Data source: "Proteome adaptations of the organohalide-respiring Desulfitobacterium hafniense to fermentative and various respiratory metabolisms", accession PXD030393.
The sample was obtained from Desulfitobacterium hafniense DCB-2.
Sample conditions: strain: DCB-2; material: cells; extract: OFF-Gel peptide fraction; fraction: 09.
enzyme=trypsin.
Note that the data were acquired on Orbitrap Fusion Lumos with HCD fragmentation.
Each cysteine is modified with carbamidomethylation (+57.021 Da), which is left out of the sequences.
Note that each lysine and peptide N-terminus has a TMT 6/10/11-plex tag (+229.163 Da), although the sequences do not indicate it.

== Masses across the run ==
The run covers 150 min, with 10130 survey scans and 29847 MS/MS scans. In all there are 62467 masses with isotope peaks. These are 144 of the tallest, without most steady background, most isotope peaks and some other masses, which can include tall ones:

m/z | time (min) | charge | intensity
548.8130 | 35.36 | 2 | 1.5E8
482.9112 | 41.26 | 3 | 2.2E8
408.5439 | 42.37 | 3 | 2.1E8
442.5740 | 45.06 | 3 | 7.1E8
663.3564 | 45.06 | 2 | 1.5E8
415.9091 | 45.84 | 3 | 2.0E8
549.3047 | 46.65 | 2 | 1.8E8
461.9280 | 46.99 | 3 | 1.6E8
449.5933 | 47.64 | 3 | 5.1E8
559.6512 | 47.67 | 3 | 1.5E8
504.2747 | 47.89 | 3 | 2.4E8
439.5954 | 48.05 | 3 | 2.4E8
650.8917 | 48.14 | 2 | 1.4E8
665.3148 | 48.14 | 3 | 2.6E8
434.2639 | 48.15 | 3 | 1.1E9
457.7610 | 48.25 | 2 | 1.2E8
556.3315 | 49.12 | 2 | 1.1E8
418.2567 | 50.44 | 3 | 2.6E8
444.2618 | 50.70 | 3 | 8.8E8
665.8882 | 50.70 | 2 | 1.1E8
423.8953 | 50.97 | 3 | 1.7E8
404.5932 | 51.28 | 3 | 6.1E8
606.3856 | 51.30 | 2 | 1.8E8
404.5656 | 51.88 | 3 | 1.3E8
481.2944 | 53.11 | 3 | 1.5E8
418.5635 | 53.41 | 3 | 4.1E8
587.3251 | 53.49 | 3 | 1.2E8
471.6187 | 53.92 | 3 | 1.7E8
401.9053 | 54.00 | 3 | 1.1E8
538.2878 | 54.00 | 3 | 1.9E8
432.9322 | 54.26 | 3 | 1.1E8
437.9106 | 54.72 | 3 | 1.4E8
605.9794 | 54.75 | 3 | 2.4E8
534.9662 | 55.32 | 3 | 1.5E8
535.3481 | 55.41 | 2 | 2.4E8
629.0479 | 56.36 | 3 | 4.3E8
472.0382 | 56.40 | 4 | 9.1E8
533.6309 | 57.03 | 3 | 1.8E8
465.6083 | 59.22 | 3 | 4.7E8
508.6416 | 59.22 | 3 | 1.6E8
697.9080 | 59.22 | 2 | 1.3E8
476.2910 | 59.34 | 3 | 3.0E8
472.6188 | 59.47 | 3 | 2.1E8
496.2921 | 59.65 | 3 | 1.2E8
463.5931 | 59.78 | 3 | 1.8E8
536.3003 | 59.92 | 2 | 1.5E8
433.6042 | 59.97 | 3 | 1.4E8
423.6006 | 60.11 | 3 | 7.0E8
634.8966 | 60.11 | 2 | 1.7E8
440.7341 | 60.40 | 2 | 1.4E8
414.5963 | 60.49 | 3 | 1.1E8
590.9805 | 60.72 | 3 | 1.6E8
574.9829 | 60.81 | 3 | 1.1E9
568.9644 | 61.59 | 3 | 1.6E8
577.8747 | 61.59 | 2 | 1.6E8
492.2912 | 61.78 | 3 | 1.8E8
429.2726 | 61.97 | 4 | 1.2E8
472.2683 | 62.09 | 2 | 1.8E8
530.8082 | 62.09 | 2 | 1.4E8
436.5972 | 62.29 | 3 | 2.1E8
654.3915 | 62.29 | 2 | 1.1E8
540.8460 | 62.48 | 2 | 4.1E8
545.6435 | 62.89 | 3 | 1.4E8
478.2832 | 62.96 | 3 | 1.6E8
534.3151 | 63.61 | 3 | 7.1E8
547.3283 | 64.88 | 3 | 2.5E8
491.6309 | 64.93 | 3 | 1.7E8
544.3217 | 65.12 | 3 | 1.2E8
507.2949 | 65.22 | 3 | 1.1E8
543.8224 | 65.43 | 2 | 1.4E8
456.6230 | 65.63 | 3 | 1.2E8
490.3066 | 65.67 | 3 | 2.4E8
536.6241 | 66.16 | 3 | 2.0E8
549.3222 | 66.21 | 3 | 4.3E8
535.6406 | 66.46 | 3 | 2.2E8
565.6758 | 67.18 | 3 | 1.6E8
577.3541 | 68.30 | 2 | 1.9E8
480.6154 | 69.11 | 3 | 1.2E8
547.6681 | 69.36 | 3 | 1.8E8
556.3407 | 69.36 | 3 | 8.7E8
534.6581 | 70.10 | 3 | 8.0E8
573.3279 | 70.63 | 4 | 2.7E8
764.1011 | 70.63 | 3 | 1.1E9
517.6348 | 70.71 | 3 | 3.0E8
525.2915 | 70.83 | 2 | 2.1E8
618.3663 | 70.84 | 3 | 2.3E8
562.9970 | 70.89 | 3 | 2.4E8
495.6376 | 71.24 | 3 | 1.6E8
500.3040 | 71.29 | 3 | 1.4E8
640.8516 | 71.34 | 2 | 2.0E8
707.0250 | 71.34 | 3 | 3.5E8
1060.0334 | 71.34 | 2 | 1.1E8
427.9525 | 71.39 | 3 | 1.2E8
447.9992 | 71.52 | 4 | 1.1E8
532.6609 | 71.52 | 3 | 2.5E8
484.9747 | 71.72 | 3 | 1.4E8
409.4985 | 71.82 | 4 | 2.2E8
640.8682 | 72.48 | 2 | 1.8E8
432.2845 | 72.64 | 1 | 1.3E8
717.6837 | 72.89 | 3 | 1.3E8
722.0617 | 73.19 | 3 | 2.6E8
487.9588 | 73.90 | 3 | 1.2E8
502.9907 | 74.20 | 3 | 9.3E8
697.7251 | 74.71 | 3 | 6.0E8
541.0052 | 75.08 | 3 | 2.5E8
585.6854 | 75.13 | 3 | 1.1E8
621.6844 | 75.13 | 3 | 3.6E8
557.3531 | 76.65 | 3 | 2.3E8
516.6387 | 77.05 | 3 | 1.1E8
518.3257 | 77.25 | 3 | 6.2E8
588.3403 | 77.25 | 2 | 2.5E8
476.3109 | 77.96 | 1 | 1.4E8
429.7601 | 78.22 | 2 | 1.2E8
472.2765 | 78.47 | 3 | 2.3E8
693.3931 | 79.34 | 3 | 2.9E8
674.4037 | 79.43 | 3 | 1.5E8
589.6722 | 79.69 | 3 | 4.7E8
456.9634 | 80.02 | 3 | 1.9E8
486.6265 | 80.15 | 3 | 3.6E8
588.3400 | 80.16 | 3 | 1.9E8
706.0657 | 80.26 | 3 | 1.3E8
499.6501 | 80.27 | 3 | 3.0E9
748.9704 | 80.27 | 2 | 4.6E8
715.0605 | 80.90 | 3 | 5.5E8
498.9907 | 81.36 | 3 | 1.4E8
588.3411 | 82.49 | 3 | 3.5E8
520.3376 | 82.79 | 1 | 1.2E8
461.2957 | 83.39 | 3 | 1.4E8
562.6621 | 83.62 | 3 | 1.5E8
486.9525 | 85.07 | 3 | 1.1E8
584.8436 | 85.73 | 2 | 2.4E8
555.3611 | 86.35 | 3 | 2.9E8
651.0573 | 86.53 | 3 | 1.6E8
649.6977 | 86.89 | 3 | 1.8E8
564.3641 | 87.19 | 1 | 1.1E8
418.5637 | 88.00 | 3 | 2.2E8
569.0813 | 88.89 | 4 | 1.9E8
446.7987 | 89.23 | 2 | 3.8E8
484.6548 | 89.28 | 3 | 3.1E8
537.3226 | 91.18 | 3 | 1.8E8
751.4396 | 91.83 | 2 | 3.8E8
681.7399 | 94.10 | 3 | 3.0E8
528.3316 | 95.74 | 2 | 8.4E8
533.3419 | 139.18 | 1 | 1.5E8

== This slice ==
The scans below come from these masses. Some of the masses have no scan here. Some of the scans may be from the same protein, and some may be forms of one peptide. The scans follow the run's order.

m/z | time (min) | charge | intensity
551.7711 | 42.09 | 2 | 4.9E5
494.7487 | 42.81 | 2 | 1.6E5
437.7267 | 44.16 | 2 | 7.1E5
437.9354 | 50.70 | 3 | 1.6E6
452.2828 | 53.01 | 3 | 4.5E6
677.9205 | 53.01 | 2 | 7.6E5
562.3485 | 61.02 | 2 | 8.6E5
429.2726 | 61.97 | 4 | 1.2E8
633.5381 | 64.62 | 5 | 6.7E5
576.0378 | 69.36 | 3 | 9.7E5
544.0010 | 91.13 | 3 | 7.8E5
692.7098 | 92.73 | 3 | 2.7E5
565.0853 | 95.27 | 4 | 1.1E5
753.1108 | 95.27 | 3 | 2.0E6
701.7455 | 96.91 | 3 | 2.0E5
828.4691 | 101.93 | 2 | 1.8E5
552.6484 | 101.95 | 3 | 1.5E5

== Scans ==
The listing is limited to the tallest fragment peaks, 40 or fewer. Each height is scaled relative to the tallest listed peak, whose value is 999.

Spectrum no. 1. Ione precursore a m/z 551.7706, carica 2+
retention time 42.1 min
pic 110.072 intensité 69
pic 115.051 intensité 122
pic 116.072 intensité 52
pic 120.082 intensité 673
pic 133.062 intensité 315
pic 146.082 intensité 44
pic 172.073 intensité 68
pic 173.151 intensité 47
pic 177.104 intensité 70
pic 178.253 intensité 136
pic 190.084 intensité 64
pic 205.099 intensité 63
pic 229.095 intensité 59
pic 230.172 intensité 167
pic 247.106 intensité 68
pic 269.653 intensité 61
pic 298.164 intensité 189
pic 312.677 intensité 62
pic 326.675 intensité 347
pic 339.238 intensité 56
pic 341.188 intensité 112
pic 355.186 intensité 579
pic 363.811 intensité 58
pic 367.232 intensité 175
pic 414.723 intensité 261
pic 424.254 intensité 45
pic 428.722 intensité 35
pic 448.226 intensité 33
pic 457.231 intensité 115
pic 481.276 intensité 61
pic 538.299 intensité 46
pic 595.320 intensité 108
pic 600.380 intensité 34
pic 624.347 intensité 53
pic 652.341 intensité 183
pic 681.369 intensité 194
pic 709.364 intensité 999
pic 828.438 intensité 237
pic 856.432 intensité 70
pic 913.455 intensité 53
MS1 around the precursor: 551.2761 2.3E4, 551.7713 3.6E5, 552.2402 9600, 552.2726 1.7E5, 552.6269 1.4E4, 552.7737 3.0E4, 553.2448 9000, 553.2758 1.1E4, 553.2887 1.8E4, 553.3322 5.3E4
Candidate: HGGGGGGFGGGG - 99%
Source protein: Keratin, type II cytoskeletal 2 epidermal (KRT2, P35908, Homo sapiens) (or a close relative), a common contaminant
Ion assignments: immonium H 110.072; y2-H2O 115.051; immonium F 120.082; y2 133.062; y3-H2O 172.073; internal GF-CO 177.104; y3 190.084; internal GF 205.099; y4-H2O 229.095; whole tag 230.172; y4 247.106; b6 2+ 326.675; a1 339.238; b7 2+ 355.186; b1 367.232; b2 424.254; b8 2+ 428.722; b9-H2O 2+ 448.226; b9 2+ 457.231; b3 481.276; b4 538.299; b5 595.320; a6 624.347; b6 652.341; a7 681.369; b7 709.364; a8 828.438; b8 856.432; b9 913.455

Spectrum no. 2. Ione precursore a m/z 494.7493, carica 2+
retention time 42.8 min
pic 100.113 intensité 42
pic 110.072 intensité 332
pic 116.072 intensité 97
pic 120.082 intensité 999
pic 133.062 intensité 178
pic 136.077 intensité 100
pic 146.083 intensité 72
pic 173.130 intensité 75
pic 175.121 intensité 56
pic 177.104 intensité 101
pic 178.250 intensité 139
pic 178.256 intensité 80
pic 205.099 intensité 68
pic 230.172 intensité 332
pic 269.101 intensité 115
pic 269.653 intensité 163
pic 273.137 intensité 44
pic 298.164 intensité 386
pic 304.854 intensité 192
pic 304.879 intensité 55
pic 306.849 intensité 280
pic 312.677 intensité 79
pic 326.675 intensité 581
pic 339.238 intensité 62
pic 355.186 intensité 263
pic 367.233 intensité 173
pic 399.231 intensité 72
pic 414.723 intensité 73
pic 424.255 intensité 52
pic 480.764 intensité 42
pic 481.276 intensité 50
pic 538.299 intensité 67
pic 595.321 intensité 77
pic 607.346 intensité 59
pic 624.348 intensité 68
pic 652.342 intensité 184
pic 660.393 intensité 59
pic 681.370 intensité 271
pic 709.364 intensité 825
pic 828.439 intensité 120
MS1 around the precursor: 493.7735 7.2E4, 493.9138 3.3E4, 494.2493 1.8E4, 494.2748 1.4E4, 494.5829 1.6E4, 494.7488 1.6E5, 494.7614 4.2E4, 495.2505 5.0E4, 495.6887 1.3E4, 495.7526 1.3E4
Relative to scan 1, this peptide measures about 114.04 Da lighter. The peaks in common include that scan's b3, b4, b5, b6, b6 2+, b7, b7 2+ and y2.
Candidate: HGGGGGGFGG - 99%
Source protein: Keratin, type II cytoskeletal 2 epidermal (KRT2, P35908, Homo sapiens) (or a close relative), a common contaminant
Ion assignments: immonium H 110.072; immonium F 120.082; y2 133.062; internal GF-CO 177.104; internal GF 205.099; whole tag 230.172; b5 2+ 298.164; b6 2+ 326.675; a1 339.238; b7 2+ 355.186; b1 367.233; b2 424.255; b3 481.276; b4 538.299; b5 595.321; a6 624.348; b6 652.342; a7 681.370; b7 709.364

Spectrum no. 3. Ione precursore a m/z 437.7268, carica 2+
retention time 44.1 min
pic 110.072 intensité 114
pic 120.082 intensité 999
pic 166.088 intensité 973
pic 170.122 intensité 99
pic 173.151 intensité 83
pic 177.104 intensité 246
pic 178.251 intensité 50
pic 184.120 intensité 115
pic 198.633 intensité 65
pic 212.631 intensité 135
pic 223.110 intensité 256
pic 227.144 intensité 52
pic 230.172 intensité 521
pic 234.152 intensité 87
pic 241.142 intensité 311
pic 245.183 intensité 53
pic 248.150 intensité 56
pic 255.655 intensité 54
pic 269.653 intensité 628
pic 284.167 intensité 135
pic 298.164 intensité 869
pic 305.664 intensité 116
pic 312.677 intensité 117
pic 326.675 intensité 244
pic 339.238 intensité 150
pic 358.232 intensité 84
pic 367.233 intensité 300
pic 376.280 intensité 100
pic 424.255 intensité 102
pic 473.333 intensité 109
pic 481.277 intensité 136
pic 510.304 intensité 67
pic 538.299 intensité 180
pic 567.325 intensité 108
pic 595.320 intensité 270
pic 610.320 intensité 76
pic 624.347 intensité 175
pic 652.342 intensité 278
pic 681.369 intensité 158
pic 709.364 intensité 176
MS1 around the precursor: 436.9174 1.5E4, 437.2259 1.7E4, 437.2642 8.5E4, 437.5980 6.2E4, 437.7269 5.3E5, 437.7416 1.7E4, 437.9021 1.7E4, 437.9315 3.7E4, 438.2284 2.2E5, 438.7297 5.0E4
Relative to scan 2, this peptide measures about 114.04 Da lighter. The peaks in common include that scan's b2, b3, b4, b5, b5 2+, b6, b6 2+ and b7.
Candidate: HGGGGGGF - 99%
Source protein: Keratin, type II cytoskeletal 2 epidermal (KRT2, P35908, Homo sapiens) (or a close relative), a common contaminant
Ion assignments: immonium H 110.072; immonium F 120.082; y1 166.088; y2 223.110; whole tag 230.172; b4 2+ 269.653; b5 2+ 298.164; b6 2+ 326.675; a1 339.238; b1 367.233; b2 424.255; b3 481.277; a4 510.304; b4 538.299; a5 567.325; b5 595.320; a6 624.347; b6 652.342; a7 681.369; b7 709.364

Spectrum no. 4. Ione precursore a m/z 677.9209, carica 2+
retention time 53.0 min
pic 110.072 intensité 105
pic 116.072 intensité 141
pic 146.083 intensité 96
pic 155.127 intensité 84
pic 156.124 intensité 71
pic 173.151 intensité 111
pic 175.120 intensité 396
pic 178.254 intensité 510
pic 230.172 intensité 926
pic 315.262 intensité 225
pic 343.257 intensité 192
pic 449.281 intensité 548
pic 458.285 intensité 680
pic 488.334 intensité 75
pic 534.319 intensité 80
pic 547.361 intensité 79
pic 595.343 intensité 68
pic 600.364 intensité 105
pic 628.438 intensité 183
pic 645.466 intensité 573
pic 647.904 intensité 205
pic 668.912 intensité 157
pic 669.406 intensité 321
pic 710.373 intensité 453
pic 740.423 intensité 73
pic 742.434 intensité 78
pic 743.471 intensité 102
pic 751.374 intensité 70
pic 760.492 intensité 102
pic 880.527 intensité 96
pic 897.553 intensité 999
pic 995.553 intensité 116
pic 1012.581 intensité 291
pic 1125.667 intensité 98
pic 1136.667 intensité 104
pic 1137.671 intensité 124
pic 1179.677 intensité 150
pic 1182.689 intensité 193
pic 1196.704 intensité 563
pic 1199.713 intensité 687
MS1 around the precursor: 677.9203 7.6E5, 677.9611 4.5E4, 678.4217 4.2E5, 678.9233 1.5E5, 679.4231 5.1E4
Candidate: IDHDKIR - 99%
Source protein: Sulfite reductase, dissimilatory-type beta subunit (Dhaf_0253, B8G0Q2)
Ion assignments: immonium H 110.072; y1 175.120; whole tag 230.172; a1 315.262; b1 343.257; y5 2+ 449.281; b2 458.285; b5 2+ 534.319; b3 595.343; y3-NH3 628.438; y3 645.466; prec-H2O 2+ 668.912; prec-NH3 2+ 669.406; b4 710.373; y4-NH3 743.471; y4 760.492; y5-NH3 880.527; y5 897.553; y6-NH3 995.553; y6 1012.581

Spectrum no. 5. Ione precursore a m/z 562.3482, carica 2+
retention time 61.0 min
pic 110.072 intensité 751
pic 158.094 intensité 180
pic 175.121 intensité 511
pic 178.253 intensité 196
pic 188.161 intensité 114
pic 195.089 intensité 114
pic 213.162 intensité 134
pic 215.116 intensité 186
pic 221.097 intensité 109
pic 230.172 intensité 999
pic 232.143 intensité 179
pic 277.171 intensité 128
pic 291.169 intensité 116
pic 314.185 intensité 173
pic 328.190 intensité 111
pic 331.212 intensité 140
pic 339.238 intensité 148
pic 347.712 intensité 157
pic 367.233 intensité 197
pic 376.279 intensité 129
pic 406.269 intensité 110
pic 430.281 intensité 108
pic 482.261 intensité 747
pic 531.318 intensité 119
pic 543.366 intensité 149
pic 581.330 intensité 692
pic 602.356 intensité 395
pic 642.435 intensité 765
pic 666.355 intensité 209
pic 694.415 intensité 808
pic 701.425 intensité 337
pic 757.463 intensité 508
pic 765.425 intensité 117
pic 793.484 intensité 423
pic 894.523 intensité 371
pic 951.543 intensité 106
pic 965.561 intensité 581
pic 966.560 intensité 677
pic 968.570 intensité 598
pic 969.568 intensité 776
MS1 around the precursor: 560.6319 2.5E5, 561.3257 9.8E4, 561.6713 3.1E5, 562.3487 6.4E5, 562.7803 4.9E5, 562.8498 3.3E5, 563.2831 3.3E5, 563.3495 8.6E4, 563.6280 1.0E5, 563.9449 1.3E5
Candidate: HDVLVVGR - 99%
Source protein: Phosphodiester glycosidase domain-containing protein (Dhaf_4308, B8FUP3)
Ion assignments: immonium H 110.072; y1-NH3 158.094; y1 175.121; internal VL 213.162; y2-NH3 215.116; whole tag 230.172; y2 232.143; y3-NH3 314.185; internal DVL 328.190; y3 331.212; a1 339.238; b4 2+ 347.712; b1 367.233; y4 430.281; b2 482.261; y5 543.366; b3 581.330; y6 642.435; b4 694.415; y7 757.463; b5 793.484

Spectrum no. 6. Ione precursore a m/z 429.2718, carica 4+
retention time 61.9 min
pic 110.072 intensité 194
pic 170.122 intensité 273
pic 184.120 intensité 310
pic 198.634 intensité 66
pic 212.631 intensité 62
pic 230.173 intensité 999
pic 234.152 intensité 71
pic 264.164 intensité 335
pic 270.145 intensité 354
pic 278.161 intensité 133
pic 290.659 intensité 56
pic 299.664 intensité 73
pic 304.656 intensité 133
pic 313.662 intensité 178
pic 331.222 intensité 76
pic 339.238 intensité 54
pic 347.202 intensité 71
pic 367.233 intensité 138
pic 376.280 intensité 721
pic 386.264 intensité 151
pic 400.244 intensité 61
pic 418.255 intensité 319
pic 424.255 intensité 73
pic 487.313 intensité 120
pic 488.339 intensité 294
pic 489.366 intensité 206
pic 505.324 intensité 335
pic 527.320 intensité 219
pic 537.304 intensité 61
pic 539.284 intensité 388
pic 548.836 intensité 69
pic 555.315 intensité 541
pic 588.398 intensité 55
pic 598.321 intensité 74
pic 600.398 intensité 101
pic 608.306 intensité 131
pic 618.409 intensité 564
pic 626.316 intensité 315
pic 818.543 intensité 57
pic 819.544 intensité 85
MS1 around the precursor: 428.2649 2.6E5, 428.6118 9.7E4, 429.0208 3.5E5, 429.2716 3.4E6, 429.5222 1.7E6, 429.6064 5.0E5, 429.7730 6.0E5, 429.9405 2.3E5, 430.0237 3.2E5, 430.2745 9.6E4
Candidate: HGDSLKEIK - 99%
Source protein: Keratin, type II cytoskeletal 2 epidermal (KRT2, P35908, Homo sapiens) (or a close relative), a common contaminant
Ion assignments: immonium H 110.072; b1 2+ 184.120; b2 2+ 212.631; whole tag 230.173; b3 2+ 270.145; b4-H2O 2+ 304.656; b4 2+ 313.662; a1 339.238; b1 367.233; y1 376.280; b2 424.255; internal KE 487.313; y4 2+ 488.339; y2 489.366; b3 539.284; b6 2+ 548.836; y6 2+ 588.398; a4 598.321; y3-H2O 600.398; b4-H2O 608.306; y3 618.409; b4 626.316

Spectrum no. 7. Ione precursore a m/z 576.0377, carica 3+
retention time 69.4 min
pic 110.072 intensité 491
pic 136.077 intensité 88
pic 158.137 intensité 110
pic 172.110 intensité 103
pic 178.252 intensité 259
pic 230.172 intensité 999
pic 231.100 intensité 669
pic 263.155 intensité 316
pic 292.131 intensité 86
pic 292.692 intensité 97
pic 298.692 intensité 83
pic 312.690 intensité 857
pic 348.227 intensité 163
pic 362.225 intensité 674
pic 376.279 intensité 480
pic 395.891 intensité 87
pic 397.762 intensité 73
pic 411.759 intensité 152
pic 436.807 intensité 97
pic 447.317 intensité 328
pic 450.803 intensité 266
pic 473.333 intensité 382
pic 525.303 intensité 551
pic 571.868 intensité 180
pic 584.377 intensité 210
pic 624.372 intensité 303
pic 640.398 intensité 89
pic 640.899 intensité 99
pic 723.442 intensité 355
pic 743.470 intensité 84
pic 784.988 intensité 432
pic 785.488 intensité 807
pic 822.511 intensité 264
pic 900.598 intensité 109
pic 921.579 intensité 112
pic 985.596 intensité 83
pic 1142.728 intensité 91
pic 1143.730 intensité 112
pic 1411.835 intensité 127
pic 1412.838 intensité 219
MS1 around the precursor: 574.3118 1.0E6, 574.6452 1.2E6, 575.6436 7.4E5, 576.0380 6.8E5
Candidate: LKAEIEHAK - 98%
Ion assignments: immonium H 110.072; whole tag 230.172; y3 2+ 292.692; y1 376.279; y2 447.317; b4 2+ 450.803; b6 2+ 571.868; y3 584.377; b7 2+ 640.398; b7 2+ isotope 640.899; b4 900.598; b6 1142.728; b6 isotope 1143.730

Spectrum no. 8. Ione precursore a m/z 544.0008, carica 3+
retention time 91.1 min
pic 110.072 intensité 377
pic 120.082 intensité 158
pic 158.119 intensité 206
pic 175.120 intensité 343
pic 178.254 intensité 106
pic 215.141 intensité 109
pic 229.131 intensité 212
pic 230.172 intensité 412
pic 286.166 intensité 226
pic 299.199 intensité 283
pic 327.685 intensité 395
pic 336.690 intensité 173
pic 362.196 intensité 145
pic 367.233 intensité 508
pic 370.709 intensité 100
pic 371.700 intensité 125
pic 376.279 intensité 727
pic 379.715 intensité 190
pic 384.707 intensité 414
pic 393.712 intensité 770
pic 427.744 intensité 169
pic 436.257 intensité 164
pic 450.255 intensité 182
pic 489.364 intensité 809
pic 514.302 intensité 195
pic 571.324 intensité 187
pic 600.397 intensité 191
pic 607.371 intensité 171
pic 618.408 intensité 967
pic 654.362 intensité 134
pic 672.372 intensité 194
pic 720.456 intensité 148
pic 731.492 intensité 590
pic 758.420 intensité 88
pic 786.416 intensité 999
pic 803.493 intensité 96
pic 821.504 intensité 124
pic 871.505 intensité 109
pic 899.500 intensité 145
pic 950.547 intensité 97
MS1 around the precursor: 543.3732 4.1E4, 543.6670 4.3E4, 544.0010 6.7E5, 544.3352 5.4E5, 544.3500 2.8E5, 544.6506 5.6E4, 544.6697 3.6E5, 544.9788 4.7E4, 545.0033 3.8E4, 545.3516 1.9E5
Candidate: HFGTNILELK - 99%
Source protein: Nucleotidase (Dhaf_0800, B8FWX7)
Ion assignments: immonium H 110.072; immonium F 120.082; whole tag 230.172; b3 2+ 286.166; b4-H2O 2+ 327.685; b4 2+ 336.690; b1 367.233; y1 376.279; b5-H2O 2+ 384.707; b5 2+ 393.712; b6 2+ 450.255; y2 489.364; b2 514.302; b3 571.324; y3-H2O 600.397; y3 618.408; b4-H2O 654.362; b4 672.372; y4 731.492; a5 758.420; b5 786.416; a6 871.505; b6 899.500

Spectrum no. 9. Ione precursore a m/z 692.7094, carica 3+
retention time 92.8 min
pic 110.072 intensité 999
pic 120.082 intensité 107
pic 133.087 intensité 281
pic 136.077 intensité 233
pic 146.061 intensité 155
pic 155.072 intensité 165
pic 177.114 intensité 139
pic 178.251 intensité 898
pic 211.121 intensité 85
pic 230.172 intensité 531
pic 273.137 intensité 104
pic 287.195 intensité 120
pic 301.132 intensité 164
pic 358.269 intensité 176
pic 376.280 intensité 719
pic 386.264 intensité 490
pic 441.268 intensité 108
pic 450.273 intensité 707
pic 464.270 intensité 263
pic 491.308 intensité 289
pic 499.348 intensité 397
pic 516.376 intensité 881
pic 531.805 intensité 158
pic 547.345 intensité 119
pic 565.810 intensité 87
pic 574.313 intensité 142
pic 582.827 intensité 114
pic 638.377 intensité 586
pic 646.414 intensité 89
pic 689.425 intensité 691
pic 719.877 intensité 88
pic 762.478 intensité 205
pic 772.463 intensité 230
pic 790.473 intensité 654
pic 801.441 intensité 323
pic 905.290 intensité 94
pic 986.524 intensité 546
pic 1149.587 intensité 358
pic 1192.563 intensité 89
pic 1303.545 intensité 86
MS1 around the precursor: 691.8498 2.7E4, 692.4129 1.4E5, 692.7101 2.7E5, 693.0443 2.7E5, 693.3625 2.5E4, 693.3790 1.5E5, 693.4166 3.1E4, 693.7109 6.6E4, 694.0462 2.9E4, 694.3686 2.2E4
Candidate: GVLW[Trp->Kynurenin]THYGQYFDK - 90%
Source protein: Methyl-accepting chemotaxis sensory transducer (Dhaf_1122, B8FZV8)
Ion assignments: immonium H 110.072; immonium F 120.082; immonium Y 136.077; whole tag 230.172; internal HY-CO 273.137; b1 287.195; internal HY 301.132; a2 358.269; y1 376.280; b2 386.264; b6 2+ 464.270; y2 491.308; b3 499.348; b8 2+ 574.313; y3 638.377; b4 689.425; b10 2+ 719.877; a5 762.478; b5-H2O 772.463; b5 790.473; y4 801.441; y6 986.524; y7 1149.587

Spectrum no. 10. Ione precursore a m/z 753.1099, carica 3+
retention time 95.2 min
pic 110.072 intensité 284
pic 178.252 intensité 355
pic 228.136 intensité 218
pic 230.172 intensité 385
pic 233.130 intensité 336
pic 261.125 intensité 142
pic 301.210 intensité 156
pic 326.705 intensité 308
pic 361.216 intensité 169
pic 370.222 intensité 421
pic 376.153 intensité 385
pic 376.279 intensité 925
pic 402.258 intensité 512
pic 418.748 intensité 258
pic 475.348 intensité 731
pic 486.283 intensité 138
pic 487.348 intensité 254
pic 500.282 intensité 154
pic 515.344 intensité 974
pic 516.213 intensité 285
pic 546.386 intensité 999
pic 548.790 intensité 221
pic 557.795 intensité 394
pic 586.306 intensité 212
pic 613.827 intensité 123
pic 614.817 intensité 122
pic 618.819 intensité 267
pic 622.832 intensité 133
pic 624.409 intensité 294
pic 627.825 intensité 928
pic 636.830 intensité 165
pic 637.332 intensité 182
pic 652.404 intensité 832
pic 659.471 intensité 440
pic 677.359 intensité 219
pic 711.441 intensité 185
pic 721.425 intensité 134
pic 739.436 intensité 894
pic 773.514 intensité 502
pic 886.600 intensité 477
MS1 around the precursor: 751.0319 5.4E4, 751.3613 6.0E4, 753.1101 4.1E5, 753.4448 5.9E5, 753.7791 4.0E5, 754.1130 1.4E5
Candidate: ATIHSPYDGTVLNLAVK - 99%
Source protein: Efflux transporter, RND family, MFP subunit (Dhaf_1550, B8FP75)
Ion assignments: immonium H 110.072; internal LN 228.136; whole tag 230.172; internal PY-CO 233.130; internal PY 261.125; b1 301.210; b4 2+ 326.705; b5-H2O 2+ 361.216; b5 2+ 370.222; internal PYD 376.153; y1 376.279; b2 402.258; b6 2+ 418.748; y2 475.348; a3 487.348; b7 2+ 500.282; b3 515.344; y3 546.386; b8-H2O 2+ 548.790; b8 2+ 557.795; b9 2+ 586.306; a4 624.409; b10-H2O 2+ 627.825; b10 2+ 636.830; b10 2+ isotope 637.332; b4 652.404; y4 659.471; b11-H2O 2+ 677.359; a5 711.441; b5-H2O 721.425; b5 739.436; y5 773.514; y6 886.600

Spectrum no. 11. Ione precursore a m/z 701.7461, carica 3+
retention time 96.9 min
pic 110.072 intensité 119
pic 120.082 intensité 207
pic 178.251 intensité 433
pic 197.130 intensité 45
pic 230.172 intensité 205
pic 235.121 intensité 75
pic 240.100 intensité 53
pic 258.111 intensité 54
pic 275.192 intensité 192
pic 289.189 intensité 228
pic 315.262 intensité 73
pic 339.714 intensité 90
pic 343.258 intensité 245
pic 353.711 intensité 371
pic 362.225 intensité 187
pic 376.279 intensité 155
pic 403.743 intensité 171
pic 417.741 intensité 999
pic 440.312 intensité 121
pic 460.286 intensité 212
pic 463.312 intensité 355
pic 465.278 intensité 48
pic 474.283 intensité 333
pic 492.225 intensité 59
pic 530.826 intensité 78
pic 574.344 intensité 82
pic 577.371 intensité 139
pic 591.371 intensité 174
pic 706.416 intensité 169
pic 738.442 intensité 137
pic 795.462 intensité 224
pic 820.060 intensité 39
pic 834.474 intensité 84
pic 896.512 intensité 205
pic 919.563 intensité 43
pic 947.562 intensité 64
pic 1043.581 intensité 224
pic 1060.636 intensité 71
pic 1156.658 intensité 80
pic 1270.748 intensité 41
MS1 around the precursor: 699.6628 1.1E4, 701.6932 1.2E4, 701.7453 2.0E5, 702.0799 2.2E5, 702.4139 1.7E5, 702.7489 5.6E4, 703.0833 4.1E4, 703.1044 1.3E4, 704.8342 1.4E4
Candidate: IPHEQILFTGFQSK - 99%
Source protein: Nucleotidase (Dhaf_0800, B8FWX7)
Ion assignments: immonium H 110.072; immonium F 120.082; whole tag 230.172; internal PH 235.121; internal EQ-H2O 240.100; internal EQ 258.111; b3 2+ 289.189; a1 315.262; b1 343.258; b4 2+ 353.711; y1 376.279; b5 2+ 417.741; b2 440.312; y2 463.312; b6-H2O 2+ 465.278; b6 2+ 474.283; internal PHEQ 492.225; b7 2+ 530.826; y3-NH3 574.344; b3 577.371; y3 591.371; b4 706.416; y4 738.442; y5 795.462; b5 834.474; y6 896.512; a6 919.563; b6 947.562; y7 1043.581; b7 1060.636; y8 1156.658

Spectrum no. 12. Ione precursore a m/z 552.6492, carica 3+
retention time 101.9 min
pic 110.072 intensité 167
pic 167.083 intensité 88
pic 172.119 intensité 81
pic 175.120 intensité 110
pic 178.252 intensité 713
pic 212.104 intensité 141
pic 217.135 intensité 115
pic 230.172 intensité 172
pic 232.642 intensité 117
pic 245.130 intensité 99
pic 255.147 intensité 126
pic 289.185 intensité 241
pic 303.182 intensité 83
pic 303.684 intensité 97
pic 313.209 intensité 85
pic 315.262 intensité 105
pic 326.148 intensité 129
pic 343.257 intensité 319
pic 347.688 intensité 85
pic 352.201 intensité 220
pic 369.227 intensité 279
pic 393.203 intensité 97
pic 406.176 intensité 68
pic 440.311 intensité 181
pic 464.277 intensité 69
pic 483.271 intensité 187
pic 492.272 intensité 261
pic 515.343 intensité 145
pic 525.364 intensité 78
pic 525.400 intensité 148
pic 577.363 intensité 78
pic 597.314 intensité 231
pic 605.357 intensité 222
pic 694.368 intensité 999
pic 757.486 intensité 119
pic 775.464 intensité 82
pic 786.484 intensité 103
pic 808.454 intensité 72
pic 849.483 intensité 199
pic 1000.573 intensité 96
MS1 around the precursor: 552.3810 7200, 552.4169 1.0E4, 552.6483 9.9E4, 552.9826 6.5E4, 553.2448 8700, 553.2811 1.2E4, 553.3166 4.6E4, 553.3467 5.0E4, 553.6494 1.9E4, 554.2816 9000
Candidate: M[Dioxidation]VIPFLPNNPPR - 90%
Source protein: Sulfite reductase, dissimilatory-type beta subunit (Dhaf_0253, B8G0Q2)
Ion assignments: y1 175.120; internal PN 212.104; internal PF-CO 217.135; whole tag 230.172; internal PF 245.130; y2-NH3 255.147; internal PNN 326.148; y6 2+ 347.688; y3-NH3 352.201; y3 369.227; b1 393.203; a2 464.277; y4 483.271; b2 492.272; a3 577.363; y5 597.314; b3 605.357; y6 694.368; b5 849.483

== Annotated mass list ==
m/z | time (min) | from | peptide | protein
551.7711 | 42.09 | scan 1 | HGGGGGGFGGGG | KRT2 of Homo sapiens (or a close relative), a contaminant
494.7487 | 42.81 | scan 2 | HGGGGGGFGG | KRT2 of Homo sapiens (or a close relative), a contaminant
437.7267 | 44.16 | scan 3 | HGGGGGGF | KRT2 of Homo sapiens (or a close relative), a contaminant
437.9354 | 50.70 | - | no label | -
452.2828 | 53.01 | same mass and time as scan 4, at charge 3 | IDHDKIR | Sulfite reductase, dissimilatory-type beta subunit (B8G0Q2)
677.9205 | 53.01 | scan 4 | IDHDKIR | Sulfite reductase, dissimilatory-type beta subunit (B8G0Q2)
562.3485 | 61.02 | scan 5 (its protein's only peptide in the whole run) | HDVLVVGR | Phosphodiester glycosidase domain-containing protein (B8FUP3) (rests on one peptide)
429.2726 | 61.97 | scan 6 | HGDSLKEIK | KRT2 of Homo sapiens (or a close relative), a contaminant
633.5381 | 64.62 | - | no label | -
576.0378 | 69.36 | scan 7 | LKAEIEHAK | -
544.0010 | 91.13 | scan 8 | HFGTNILELK | Nucleotidase (B8FWX7)
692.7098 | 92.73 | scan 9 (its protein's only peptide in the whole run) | GVLW[Trp->Kynurenin]THYGQYFDK | Methyl-accepting chemotaxis sensory transducer (B8FZV8) (rests on one peptide)
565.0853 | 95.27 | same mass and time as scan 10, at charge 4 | ATIHSPYDGTVLNLAVK | Efflux transporter, RND family, MFP subunit (B8FP75)
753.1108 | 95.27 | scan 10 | ATIHSPYDGTVLNLAVK | Efflux transporter, RND family, MFP subunit (B8FP75)
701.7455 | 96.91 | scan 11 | IPHEQILFTGFQSK | Nucleotidase (B8FWX7)
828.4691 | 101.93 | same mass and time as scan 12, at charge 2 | M[Dioxidation]VIPFLPNNPPR | Sulfite reductase, dissimilatory-type beta subunit (B8G0Q2)
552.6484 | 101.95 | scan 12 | M[Dioxidation]VIPFLPNNPPR | Sulfite reductase, dissimilatory-type beta subunit (B8G0Q2)

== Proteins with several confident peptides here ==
- Scans 1, 2, 3 and 6: 4 peptides of Keratin, type II cytoskeletal 2 epidermal (KRT2, P35908, Homo sapiens), a common contaminant. These scans cover residues 46-57 and 385-393 of its 639 residues.
- Scans 4 and 12: 2 peptides of Sulfite reductase, dissimilatory-type beta subunit (Dhaf_0253, B8G0Q2). These scans cover residues 191-197 and 273-284 of its 352 residues.
- Scans 8 and 11: 2 peptides of Nucleotidase (Dhaf_0800, B8FWX7). These scans cover residues 25-34 and 107-120 of its 191 residues.